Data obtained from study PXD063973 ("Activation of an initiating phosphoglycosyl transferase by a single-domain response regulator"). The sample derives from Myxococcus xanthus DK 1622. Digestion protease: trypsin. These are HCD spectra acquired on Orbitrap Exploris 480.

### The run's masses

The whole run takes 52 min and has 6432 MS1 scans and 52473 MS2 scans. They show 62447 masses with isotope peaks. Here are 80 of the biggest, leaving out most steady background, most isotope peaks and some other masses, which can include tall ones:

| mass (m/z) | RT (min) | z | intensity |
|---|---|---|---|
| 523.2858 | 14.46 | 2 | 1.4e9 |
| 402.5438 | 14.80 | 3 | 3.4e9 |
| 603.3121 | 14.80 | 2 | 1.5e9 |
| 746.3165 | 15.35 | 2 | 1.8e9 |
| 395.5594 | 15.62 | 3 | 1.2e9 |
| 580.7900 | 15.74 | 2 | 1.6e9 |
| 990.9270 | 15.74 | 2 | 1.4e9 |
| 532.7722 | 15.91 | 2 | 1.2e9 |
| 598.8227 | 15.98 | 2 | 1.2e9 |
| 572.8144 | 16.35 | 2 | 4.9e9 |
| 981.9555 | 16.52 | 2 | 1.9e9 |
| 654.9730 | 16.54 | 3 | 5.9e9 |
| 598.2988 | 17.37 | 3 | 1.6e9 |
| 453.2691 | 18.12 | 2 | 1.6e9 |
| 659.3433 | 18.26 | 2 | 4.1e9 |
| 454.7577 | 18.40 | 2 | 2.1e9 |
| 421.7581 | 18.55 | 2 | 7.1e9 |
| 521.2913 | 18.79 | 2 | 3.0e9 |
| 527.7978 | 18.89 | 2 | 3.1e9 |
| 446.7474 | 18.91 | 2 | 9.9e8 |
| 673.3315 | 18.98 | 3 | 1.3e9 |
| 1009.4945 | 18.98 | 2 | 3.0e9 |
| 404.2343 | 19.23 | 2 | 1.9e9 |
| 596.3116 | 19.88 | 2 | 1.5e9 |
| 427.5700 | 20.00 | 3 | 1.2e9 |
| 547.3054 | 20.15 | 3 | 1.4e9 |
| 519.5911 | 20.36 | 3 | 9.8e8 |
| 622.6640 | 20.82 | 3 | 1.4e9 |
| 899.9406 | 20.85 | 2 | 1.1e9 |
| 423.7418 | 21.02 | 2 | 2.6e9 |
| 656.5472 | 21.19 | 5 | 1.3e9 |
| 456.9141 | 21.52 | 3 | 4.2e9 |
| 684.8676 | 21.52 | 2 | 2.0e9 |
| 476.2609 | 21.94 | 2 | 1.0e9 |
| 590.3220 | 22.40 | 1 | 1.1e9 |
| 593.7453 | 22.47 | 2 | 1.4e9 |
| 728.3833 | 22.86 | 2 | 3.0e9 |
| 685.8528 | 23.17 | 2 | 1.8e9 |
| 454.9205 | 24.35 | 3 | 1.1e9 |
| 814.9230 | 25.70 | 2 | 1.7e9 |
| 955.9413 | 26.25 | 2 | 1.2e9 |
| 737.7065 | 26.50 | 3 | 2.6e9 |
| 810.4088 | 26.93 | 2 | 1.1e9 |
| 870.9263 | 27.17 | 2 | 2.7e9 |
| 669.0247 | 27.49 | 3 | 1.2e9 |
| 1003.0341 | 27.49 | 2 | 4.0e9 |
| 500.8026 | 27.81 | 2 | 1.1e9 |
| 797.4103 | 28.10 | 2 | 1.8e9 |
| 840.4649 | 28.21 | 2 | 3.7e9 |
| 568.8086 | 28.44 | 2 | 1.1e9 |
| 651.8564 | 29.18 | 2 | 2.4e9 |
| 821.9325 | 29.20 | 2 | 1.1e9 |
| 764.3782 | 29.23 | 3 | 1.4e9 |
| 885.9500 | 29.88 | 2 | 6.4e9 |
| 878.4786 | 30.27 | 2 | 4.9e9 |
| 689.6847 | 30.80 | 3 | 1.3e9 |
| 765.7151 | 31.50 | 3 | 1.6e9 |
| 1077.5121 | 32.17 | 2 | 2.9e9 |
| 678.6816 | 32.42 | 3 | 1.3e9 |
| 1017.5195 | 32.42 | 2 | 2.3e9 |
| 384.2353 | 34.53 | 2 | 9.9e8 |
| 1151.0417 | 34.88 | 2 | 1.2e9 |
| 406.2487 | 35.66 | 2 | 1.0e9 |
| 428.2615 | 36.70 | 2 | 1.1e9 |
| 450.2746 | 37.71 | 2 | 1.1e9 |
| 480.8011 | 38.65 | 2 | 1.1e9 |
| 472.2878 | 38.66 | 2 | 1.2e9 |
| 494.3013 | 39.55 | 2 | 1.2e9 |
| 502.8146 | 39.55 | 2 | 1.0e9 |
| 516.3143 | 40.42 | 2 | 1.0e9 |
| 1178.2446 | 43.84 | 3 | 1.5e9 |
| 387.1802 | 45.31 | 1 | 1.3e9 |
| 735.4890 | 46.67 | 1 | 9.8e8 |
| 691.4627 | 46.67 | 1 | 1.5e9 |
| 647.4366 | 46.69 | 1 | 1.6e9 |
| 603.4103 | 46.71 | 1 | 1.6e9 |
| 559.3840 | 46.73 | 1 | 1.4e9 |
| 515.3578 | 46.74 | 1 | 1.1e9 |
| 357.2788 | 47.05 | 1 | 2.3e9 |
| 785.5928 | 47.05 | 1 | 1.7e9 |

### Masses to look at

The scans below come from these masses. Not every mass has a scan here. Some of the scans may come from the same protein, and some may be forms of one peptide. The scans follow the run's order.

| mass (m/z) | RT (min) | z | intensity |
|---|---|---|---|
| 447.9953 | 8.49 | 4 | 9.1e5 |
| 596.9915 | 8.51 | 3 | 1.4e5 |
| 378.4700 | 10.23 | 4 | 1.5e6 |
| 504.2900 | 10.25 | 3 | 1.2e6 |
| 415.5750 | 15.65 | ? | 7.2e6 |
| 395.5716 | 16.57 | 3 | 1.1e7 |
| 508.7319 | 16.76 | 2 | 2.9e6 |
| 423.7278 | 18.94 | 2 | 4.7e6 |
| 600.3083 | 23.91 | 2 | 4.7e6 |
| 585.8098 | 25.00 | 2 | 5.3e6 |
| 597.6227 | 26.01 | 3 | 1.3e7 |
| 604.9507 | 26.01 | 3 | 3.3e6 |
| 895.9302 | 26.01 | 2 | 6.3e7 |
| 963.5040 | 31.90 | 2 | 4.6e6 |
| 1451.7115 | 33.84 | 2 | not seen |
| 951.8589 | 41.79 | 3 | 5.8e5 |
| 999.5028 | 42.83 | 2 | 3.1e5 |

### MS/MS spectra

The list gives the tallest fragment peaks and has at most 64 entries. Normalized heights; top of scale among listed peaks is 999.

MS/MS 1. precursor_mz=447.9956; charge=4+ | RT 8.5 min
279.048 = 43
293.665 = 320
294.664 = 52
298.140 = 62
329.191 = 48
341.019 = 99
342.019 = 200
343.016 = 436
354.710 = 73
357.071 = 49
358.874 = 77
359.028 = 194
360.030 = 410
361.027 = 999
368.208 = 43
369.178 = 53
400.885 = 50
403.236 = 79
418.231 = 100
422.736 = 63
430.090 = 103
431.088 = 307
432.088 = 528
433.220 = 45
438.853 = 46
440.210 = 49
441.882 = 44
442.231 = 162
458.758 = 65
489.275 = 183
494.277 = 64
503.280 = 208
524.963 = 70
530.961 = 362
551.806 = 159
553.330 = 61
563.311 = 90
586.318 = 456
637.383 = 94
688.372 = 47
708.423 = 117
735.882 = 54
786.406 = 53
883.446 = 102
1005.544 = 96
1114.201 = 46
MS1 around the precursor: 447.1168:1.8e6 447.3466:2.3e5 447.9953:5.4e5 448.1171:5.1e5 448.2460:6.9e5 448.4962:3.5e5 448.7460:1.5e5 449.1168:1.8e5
Likeliest peptide: TPPSRPAKAPAEPAAEAK (prob. 90%)
From: Uncharacterized protein (MXAN_6673, Q1CXT3)
Assigned peaks:
293.665	y6(2+)
298.140	int(PAE)
358.874	b11(3+)
369.178	int(APAE)
418.231	y4
422.736	y17(4+)
442.231	y9(2+)
530.961	y16(3+)
563.311	y17(3+)
586.318	y6
637.383	int(PSRPAK)
786.406	y8
883.446	y9

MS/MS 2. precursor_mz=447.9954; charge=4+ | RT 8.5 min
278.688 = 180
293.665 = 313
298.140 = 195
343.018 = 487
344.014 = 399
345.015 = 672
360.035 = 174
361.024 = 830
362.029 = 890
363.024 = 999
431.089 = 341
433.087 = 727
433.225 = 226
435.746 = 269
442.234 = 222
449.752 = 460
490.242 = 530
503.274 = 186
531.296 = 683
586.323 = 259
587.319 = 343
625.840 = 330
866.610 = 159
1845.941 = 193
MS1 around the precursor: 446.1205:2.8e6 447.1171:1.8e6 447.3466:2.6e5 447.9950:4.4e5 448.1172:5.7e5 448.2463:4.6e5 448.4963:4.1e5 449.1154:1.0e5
The same precursor as scan 1 and at about the same time. Shared peaks include scan 1's y6, y6(2+) and y9(2+).
Likeliest peptide: TPPSRPAKAPAEPAAEAK (prob. 60%); or something else (prob. 40%)
From: Uncharacterized protein (MXAN_6673, Q1CXT3), if the peptide is right
Assigned peaks:
293.665	y6(2+)
433.225	y9-H2O(2+)
442.234	y9(2+)
586.323	y6
625.840	y13(2+)

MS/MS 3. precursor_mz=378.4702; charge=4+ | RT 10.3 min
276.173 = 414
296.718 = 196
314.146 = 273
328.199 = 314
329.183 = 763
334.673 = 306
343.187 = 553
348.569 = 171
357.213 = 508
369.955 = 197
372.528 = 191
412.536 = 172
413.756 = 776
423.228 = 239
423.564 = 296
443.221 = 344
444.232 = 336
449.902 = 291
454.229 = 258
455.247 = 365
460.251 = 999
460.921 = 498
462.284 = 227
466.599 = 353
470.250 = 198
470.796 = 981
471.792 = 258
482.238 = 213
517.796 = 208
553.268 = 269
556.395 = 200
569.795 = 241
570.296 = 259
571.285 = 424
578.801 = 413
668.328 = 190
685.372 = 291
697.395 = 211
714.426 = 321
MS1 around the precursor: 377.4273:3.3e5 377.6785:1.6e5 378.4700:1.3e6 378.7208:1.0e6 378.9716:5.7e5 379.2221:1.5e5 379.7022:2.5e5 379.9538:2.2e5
Likeliest peptide: LLKEVKDPQNQAK (prob. 90%)
From: Uncharacterized protein (MXAN_6673, Q1CXT3)
Assigned peaks:
276.173	b7(3+)
314.146	int(NQA)
328.199	y3-H2O
329.183	y3-NH3
334.673	y6-NH3(2+)
343.187	y6(2+)
357.213	int(KEV)
413.756	b7(2+)
443.221	y4-NH3
460.251	y4
462.284	b8(2+)
466.599	y12(3+)
517.796	b9-NH3(2+)
569.795	y10-H2O(2+)
570.296	y10-NH3(2+)
571.285	y5-NH3
578.801	y10(2+)
668.328	y6-NH3
685.372	y6

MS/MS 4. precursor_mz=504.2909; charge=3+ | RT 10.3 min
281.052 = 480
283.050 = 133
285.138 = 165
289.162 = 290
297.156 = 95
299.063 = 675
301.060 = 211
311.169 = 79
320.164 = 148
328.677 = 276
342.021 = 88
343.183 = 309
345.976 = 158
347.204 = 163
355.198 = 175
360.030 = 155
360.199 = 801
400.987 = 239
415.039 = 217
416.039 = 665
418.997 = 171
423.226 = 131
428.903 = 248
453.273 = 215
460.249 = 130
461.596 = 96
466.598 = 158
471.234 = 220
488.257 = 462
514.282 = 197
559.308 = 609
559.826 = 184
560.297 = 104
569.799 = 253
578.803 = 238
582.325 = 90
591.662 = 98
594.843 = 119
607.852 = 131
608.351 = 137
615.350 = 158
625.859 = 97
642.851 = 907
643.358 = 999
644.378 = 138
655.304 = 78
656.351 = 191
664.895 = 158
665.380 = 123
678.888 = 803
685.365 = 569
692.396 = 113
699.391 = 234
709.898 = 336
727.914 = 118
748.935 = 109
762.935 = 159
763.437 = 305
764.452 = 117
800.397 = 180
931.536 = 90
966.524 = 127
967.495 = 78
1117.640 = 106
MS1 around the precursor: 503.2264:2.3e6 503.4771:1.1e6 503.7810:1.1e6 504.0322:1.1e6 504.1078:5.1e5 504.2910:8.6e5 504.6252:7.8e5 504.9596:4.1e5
Same neutral mass as scan 3, at another charge and at about the same time. The peaks in common include scan 3's y4, y6, y6(2+), y10(2+) and y12(3+).
Likeliest peptide: LLKEVKDPQNQAK (prob. 99%)
From: Uncharacterized protein (MXAN_6673, Q1CXT3)
Assigned peaks:
343.183	y6(2+)
428.903	y11(3+)
453.273	b8-H2O(2+)
460.249	y4
466.598	y12(3+)
514.282	y9(2+)
569.799	y10-H2O(2+)
578.803	y10(2+)
642.851	y11(2+)
643.358	y11(2+) isotope
685.365	y6
699.391	y12(2+)
800.397	y7

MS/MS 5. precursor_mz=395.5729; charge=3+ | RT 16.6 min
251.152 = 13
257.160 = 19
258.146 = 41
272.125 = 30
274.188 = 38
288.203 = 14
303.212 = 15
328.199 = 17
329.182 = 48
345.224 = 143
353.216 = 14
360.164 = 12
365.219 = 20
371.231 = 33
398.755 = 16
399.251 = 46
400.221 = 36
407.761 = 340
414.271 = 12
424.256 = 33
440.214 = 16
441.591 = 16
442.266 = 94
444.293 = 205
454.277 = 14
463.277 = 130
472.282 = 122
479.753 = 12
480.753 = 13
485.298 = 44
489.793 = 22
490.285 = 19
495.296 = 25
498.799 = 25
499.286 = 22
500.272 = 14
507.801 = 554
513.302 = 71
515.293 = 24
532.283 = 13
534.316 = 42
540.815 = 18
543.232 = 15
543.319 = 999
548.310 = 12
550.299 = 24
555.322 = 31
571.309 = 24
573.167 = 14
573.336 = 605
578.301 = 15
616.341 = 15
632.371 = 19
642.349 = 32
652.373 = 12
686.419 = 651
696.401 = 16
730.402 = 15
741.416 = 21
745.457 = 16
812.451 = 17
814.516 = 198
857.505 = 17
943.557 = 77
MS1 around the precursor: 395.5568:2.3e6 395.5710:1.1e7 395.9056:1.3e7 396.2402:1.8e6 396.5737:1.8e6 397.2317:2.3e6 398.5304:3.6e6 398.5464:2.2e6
Likeliest peptide: VAAEKIEVAVR (prob. 99%)
From: Uncharacterized protein (MXAN_6673, Q1CXT3)
Assigned peaks:
257.160	y2-NH3
258.146	int(EK)
272.125	int(AAE)
274.188	y2
328.199	y3-NH3
329.182	int(AEK)
345.224	y3
353.216	int(EKI-H2O)
371.231	int(EKI)
398.755	y7-H2O(2+)
399.251	y7-NH3(2+)
400.221	int(AAEK)
407.761	y7(2+)
442.266	int(AEKI)
444.293	y4
463.277	y8-H2O(2+)
472.282	y8(2+)
498.799	y9-H2O(2+)
499.286	b5
500.272	int(EKIE)
507.801	y9(2+)
534.316	y10-H2O(2+)
543.319	y10(2+)
555.322	y5-H2O
573.336	y5
686.419	y6
741.416	b7
814.516	y7
943.557	y8

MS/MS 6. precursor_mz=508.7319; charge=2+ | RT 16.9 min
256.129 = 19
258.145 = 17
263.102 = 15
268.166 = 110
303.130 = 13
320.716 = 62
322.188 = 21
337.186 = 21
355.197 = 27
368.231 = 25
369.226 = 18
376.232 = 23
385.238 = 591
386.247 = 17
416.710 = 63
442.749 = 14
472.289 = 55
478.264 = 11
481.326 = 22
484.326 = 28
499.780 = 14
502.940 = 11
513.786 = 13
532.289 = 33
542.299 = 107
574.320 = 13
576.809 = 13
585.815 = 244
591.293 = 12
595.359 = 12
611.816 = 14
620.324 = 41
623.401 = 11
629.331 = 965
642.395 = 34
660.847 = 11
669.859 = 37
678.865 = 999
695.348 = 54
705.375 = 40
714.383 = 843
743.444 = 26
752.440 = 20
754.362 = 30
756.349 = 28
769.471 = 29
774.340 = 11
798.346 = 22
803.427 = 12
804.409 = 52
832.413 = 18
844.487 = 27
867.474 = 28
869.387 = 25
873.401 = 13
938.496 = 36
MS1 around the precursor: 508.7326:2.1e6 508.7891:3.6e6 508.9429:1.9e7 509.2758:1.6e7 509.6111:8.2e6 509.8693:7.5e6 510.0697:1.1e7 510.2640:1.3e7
Likeliest peptide: FDYTVDEK (prob. 90%)
From: SsrA-binding protein (smpB, Q1DAN7)
Assigned peaks:
258.145	y2-H2O
263.102	b2
591.293	y5
754.362	y6
869.387	y7

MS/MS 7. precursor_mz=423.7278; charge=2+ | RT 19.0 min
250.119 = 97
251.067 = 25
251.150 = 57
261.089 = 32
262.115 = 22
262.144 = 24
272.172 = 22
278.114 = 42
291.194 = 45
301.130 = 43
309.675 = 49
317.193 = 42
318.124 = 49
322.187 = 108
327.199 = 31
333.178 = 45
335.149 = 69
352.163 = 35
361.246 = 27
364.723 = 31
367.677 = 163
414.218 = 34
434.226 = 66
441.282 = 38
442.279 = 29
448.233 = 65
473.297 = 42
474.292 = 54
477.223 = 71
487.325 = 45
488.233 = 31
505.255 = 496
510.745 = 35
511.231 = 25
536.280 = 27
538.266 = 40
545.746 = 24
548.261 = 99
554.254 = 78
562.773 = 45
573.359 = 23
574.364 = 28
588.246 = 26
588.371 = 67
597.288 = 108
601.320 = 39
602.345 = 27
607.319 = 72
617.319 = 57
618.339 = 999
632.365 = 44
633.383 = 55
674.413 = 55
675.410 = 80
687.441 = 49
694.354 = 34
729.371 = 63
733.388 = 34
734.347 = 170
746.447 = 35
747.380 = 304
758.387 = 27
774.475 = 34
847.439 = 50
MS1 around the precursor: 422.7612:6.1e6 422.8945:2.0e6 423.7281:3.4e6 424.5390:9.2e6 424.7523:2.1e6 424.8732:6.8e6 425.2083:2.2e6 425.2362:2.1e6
Likeliest peptide: VELGLC(+57.02)R (prob. 95%)
From: SsrA-binding protein (smpB, Q1DAN7)
Assigned peaks:
309.675	y5(2+)
318.124	y2-NH3
335.149	y2
448.233	y3
488.233	y4-NH3
505.255	y4
618.339	y5
729.371	y6-H2O
747.380	y6
Likely interfering peptide: FNYLHYTADK, 3+, precursor 424.54. Ions: y3 333.178, y4 434.226, b4 538.266, y5 597.288, y6 734.347

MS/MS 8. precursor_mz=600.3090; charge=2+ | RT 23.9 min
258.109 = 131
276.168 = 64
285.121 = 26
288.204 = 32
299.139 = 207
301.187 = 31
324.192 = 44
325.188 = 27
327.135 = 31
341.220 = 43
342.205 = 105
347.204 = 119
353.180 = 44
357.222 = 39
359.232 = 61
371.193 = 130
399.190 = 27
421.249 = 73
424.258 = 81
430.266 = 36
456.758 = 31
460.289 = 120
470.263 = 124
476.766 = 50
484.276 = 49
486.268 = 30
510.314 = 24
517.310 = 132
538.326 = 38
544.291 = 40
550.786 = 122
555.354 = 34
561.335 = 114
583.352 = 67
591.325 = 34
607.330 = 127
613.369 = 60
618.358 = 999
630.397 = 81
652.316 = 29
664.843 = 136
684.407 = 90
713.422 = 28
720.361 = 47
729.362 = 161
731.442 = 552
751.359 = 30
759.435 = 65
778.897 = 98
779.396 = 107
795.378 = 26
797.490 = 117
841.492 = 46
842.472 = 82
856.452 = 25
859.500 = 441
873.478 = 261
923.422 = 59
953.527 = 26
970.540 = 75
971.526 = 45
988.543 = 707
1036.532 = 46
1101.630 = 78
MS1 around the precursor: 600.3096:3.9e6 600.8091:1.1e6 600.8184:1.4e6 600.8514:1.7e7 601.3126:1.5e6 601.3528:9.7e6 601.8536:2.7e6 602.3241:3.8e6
Likeliest peptide: YYNELSAALR (prob. 90%)
From: Porin (MXAN_3553, Q1D6H7)
Assigned peaks:
288.204	y2
299.139	a2
327.135	b2
517.310	y5
613.369	y6-NH3
630.397	y6
759.435	y7
856.452	y8-NH3
873.478	y8
1036.532	y9
Likely interfering peptide: VLEQLGTLATR, 2+, precursor 600.85. Ions: y2 276.168, b3 342.205, y3 347.204, y4 460.289, b4 470.263, y5 561.335, y6 618.358, y7 731.442, y8 859.500, y9 988.543, y10 1101.630

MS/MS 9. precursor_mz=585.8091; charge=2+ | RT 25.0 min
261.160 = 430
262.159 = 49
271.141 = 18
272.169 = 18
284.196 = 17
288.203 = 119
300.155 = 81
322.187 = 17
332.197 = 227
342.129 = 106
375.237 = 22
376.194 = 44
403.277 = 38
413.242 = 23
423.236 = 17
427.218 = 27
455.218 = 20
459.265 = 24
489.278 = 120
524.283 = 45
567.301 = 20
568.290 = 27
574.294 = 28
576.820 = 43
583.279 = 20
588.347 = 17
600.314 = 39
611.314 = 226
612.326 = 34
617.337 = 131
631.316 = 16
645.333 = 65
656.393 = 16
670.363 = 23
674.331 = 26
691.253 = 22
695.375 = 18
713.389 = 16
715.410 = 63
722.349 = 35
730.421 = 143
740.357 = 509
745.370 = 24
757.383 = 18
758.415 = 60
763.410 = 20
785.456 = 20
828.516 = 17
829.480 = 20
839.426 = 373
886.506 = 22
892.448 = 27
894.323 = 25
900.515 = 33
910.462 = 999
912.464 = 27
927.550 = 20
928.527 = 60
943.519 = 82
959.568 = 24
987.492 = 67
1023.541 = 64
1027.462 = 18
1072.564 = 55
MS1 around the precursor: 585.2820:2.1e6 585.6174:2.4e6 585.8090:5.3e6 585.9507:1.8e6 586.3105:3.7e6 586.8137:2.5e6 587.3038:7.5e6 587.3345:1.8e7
Likeliest peptide: FLAVESTTFR (prob. 99%)
From: Porin (MXAN_3553, Q1D6H7)
Assigned peaks:
261.160	b2
284.196	int(LAV)
300.155	int(AVE)
322.187	y2
332.197	b3
413.242	int(LAVE)
423.236	y3
524.283	y4
611.314	y5
722.349	y6-H2O
740.357	y6
839.426	y7
892.448	y8-H2O
910.462	y8
1023.541	y9

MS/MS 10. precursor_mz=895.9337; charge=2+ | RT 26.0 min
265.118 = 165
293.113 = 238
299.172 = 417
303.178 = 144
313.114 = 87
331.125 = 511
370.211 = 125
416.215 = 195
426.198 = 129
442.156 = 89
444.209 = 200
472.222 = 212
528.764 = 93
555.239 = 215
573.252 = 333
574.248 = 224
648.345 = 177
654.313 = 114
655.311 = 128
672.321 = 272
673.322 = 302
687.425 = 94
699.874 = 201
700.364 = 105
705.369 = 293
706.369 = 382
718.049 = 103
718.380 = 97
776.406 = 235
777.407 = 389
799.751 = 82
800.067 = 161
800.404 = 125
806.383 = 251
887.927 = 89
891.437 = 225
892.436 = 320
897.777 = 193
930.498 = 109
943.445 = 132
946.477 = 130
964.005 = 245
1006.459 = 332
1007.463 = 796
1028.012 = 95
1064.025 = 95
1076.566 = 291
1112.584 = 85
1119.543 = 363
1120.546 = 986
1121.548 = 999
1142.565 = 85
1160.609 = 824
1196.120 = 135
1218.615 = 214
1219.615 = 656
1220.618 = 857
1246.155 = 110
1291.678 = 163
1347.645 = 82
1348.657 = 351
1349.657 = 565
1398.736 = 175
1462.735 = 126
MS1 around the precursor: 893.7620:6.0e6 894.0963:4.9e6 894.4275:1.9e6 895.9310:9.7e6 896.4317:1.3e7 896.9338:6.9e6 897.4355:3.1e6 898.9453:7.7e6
Likeliest peptide: TGGDLEVIDDAGPTFQR (prob. 99%)
From: Serine aminopeptidase S33 domain-containing protein (MXAN_3284, Q1D790)
Assigned peaks:
303.178	y2
313.114	b4-H2O
331.125	b4
416.215	a5
426.198	b5-H2O
444.209	b5
555.239	b6-H2O
573.252	b6
648.345	y5
654.313	b7-H2O
672.321	b7
705.369	y6
776.406	y7
891.437	y8
1006.459	y9
1119.543	y10
1218.615	y11
1347.645	y12

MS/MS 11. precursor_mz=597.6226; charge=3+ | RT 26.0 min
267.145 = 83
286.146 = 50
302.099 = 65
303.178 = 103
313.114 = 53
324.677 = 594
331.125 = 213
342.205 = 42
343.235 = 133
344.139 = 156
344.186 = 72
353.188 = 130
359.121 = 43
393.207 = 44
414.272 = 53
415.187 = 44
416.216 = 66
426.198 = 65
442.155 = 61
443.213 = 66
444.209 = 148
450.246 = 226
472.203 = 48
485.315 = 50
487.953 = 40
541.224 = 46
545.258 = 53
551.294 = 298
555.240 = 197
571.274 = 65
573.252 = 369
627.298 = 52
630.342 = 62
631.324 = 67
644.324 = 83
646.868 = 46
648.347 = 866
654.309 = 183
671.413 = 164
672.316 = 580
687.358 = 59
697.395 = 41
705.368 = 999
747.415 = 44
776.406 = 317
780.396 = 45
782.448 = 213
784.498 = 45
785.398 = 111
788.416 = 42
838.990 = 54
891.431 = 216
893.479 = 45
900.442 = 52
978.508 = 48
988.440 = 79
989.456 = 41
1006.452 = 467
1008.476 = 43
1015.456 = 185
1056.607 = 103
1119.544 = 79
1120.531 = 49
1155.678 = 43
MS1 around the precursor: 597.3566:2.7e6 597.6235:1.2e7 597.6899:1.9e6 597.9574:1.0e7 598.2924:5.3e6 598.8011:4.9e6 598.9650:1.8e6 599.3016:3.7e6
The same neutral mass as scan 10, in a different charge state and at about the same time. Recurring here: scan 10's b7, y2, y5, y6, y7, y8, y9 and y10.
Likeliest peptide: TGGDLEVIDDAGPTFQR (prob. 99%)
From: Serine aminopeptidase S33 domain-containing protein (MXAN_3284, Q1D790)
Assigned peaks:
267.145	y4-H2O(2+)
302.099	int(DDA)
303.178	y2
313.114	b4-H2O
324.677	y5(2+)
331.125	b4
342.205	int(LEV)
344.186	y6-H2O(2+)
353.188	y6(2+)
359.121	int(DDAG)
416.216	a5
426.198	b5-H2O
443.213	int(VIDD)
444.209	b5
450.246	y3
545.258	a6
551.294	y4
555.240	b6-H2O
573.252	b6
630.342	y5-H2O
631.324	y5-NH3
644.324	a7
648.347	y5
654.309	b7-H2O
672.316	b7
687.358	y6-H2O
705.368	y6
776.406	y7
785.398	b8
891.431	y8
988.440	y9-H2O
1006.452	y9
1015.456	b10
1119.544	y10

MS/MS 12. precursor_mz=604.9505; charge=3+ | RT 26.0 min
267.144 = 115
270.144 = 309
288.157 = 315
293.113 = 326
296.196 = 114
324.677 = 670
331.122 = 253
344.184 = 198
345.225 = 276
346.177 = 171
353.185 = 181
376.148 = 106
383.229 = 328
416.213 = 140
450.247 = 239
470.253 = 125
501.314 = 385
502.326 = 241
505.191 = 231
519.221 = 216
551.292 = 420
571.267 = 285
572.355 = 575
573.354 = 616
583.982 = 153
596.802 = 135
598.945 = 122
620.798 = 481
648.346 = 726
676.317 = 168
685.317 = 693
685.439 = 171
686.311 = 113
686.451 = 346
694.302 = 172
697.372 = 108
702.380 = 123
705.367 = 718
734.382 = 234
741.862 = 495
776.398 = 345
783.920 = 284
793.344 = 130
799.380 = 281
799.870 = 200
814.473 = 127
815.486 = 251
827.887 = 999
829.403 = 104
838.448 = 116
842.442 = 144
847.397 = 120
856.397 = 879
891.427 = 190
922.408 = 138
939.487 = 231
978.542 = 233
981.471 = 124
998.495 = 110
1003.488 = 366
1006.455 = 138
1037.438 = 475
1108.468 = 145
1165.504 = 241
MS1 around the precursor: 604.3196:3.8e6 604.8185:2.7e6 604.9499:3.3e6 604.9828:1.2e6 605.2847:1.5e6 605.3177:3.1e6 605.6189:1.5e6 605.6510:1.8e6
Compared with scan 10, the neutral mass is about 21.98 Da heavier. The peaks in common include that scan's b4, y5, y6, y7 and y8.
Likeliest peptide: TGGDLEVIDDAGPTFQR and a sodium ion in place of a proton (+21.982 Da), position not fixed by the fragments (prob. 90%)
From: Serine aminopeptidase S33 domain-containing protein (MXAN_3284, Q1D790)
Assigned peaks:
267.144	y4-H2O(2+)
324.677	y5(2+)
331.122	b4
344.184	y6-H2O(2+)
346.177	int(PTF)
353.185	y6(2+)
450.247	y3
551.292	y4
571.267	y10(2+)
598.945	p-H2O(3+)
620.798	y11(2+)
648.346	y5
676.317	y12-H2O(2+)
685.317	y12(2+)
705.367	y6
741.862	y13(2+)
776.398	y7
799.380	y14(2+)
827.887	y15(2+)
847.397	y16-H2O(2+)
856.397	y16(2+)
891.427	y8
922.408	b9
1037.438	b10
1108.468	b11
1165.504	b12

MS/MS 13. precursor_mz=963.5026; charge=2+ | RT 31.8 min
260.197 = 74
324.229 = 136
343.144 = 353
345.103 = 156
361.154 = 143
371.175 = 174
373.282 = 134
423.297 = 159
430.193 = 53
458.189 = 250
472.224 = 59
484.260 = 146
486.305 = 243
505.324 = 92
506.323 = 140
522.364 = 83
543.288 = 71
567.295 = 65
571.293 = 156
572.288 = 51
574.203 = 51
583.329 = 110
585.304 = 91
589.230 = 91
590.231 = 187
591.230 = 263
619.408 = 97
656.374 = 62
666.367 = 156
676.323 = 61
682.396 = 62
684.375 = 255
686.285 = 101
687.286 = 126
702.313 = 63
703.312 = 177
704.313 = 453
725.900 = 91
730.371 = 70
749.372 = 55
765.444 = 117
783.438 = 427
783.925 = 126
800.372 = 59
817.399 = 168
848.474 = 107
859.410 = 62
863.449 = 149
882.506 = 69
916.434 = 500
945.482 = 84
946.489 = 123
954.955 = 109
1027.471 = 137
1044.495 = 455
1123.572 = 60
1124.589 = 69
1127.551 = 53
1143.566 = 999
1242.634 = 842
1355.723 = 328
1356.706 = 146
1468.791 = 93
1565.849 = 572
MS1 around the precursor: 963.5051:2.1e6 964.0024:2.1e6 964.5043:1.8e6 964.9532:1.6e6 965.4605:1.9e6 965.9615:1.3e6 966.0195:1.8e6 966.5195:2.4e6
Likeliest peptide: VTC(+57.02)PLLVVQGEEDTRLP (prob. 99%)
From: Serine aminopeptidase S33 domain-containing protein (MXAN_3284, Q1D790)
Assigned peaks:
324.229	int(PLL)
343.144	b3-H2O
361.154	b3
371.175	int(C(+57.02)PL)
423.297	int(PLLV)
472.224	int(TC(+57.02)PL)
484.260	int(C(+57.02)PLL)
486.305	y4
522.364	int(PLLVV)
571.293	b5
572.288	y10(2+)
583.329	y5-H2O
666.367	b6-H2O
684.375	b6
725.900	y13-H2O(2+)
730.371	y6
765.444	b7-H2O
783.438	b7
859.410	y7
863.449	y15(2+)
882.506	b8
916.434	y8
1027.471	y9-NH3
1044.495	y9
1143.566	y10
1242.634	y11
1355.723	y12
1468.791	y13
1565.849	y14

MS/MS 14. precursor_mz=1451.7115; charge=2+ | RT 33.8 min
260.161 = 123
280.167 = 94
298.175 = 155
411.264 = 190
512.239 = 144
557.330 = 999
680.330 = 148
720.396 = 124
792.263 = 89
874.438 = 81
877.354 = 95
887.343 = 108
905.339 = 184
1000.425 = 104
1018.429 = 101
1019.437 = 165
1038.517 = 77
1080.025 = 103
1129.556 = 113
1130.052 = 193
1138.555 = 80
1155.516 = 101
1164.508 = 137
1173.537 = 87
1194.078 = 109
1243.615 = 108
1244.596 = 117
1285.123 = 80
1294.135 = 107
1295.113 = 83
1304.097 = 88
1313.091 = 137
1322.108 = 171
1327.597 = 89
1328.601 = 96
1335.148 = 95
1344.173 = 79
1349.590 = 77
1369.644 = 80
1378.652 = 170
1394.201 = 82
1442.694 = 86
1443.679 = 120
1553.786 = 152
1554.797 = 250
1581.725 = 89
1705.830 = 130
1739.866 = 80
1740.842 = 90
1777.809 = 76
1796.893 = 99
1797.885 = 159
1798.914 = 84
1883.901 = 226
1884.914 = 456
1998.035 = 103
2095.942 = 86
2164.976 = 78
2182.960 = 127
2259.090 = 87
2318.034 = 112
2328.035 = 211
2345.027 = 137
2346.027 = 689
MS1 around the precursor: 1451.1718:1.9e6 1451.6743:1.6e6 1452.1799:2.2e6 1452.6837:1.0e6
Likeliest peptide: not identified

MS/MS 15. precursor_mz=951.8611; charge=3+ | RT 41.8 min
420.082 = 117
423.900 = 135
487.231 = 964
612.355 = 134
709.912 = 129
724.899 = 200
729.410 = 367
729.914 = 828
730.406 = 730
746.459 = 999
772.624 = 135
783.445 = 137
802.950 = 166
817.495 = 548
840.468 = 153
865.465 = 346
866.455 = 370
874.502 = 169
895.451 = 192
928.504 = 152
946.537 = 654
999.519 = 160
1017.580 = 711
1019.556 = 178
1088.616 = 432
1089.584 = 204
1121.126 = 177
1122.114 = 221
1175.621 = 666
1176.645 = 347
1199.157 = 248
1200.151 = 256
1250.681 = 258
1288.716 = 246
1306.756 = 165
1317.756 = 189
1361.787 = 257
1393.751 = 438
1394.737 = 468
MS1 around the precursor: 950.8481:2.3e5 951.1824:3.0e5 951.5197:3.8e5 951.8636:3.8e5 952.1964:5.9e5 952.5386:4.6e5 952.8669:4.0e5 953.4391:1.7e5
Likeliest peptide: IELTGVDGVRPELSVLSAAEAPLFTLR (prob. 90%)
From: Uncharacterized protein (MXAN_4912, Q1D2Q4)
Assigned peaks:
724.899	b14-H2O(2+)
729.410	y14-NH3(2+)
746.459	y6
783.445	b15(2+)
817.495	y7
866.455	b9-H2O
946.537	y8
1017.580	y9
1088.616	y10
1121.126	y21(2+)
1175.621	y11
1199.157	y23(2+)
1288.716	y12

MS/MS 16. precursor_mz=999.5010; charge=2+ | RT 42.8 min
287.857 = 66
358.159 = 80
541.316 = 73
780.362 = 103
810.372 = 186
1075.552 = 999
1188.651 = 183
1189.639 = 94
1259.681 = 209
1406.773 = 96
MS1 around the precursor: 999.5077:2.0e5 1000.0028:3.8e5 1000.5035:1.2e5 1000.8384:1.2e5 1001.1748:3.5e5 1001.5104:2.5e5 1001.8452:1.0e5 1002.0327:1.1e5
Likeliest peptide: DLEFSFALPVVFSQNER (prob. 90%)
From: Porin (MXAN_3553, Q1D6H7)
Assigned peaks:
358.159	b3
780.362	y6
810.372	b7
1075.552	y9
1188.651	y10
1259.681	y11

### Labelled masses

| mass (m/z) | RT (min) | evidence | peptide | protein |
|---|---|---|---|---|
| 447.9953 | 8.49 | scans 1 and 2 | TPPSRPAKAPAEPAAEAK | Uncharacterized protein (Q1CXT3) |
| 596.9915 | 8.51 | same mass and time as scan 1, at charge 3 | TPPSRPAKAPAEPAAEAK | Uncharacterized protein (Q1CXT3) |
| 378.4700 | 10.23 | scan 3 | LLKEVKDPQNQAK | Uncharacterized protein (Q1CXT3) |
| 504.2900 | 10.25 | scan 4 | LLKEVKDPQNQAK | Uncharacterized protein (Q1CXT3) |
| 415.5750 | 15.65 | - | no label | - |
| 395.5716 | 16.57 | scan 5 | VAAEKIEVAVR | Uncharacterized protein (Q1CXT3) |
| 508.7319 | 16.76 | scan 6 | FDYTVDEK | smpB |
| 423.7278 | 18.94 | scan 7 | VELGLC(+57.02)R | smpB |
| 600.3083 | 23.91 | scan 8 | YYNELSAALR | Porin (Q1D6H7) |
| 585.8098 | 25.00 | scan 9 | FLAVESTTFR | Porin (Q1D6H7) |
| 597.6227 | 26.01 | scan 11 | TGGDLEVIDDAGPTFQR | Serine aminopeptidase S33 domain-containing protein (Q1D790) |
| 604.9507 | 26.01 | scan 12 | TGGDLEVIDDAGPTFQR, carrying a sodium ion in place of a proton (+21.982 Da) at an undetermined site | Serine aminopeptidase S33 domain-containing protein (Q1D790) |
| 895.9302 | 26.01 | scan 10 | TGGDLEVIDDAGPTFQR | Serine aminopeptidase S33 domain-containing protein (Q1D790) |
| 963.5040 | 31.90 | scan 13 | VTC(+57.02)PLLVVQGEEDTRLP | Serine aminopeptidase S33 domain-containing protein (Q1D790) |
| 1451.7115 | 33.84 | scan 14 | no label | - |
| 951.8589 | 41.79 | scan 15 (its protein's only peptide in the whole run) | IELTGVDGVRPELSVLSAAEAPLFTLR | Uncharacterized protein (Q1D2Q4) (rests on one peptide) |
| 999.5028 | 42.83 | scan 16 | DLEFSFALPVVFSQNER | Porin (Q1D6H7) |

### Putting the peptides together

- Scans 1, 3, 4 and 5: 3 peptides of Uncharacterized protein (MXAN_6673, Q1CXT3). These scans cover residues 72-84, 102-112 and 131-148 of its 207 residues. Scan 2 may belong here too.
- Scans 6 and 7: 2 peptides of SsrA-binding protein (smpB, Q1DAN7). These scans cover residues 27-34 and 129-135 of its 162 residues.
- Scans 8, 9 and 16: 3 peptides of Porin (MXAN_3553, Q1D6H7). These scans cover residues 94-110, 324-333 and 413-422 of its 431 residues.
- Scans 10, 11, 12 and 13: 2 peptides of Serine aminopeptidase S33 domain-containing protein (MXAN_3284, Q1D790). These scans cover residues 148-164 and 175-191 of its 210 residues.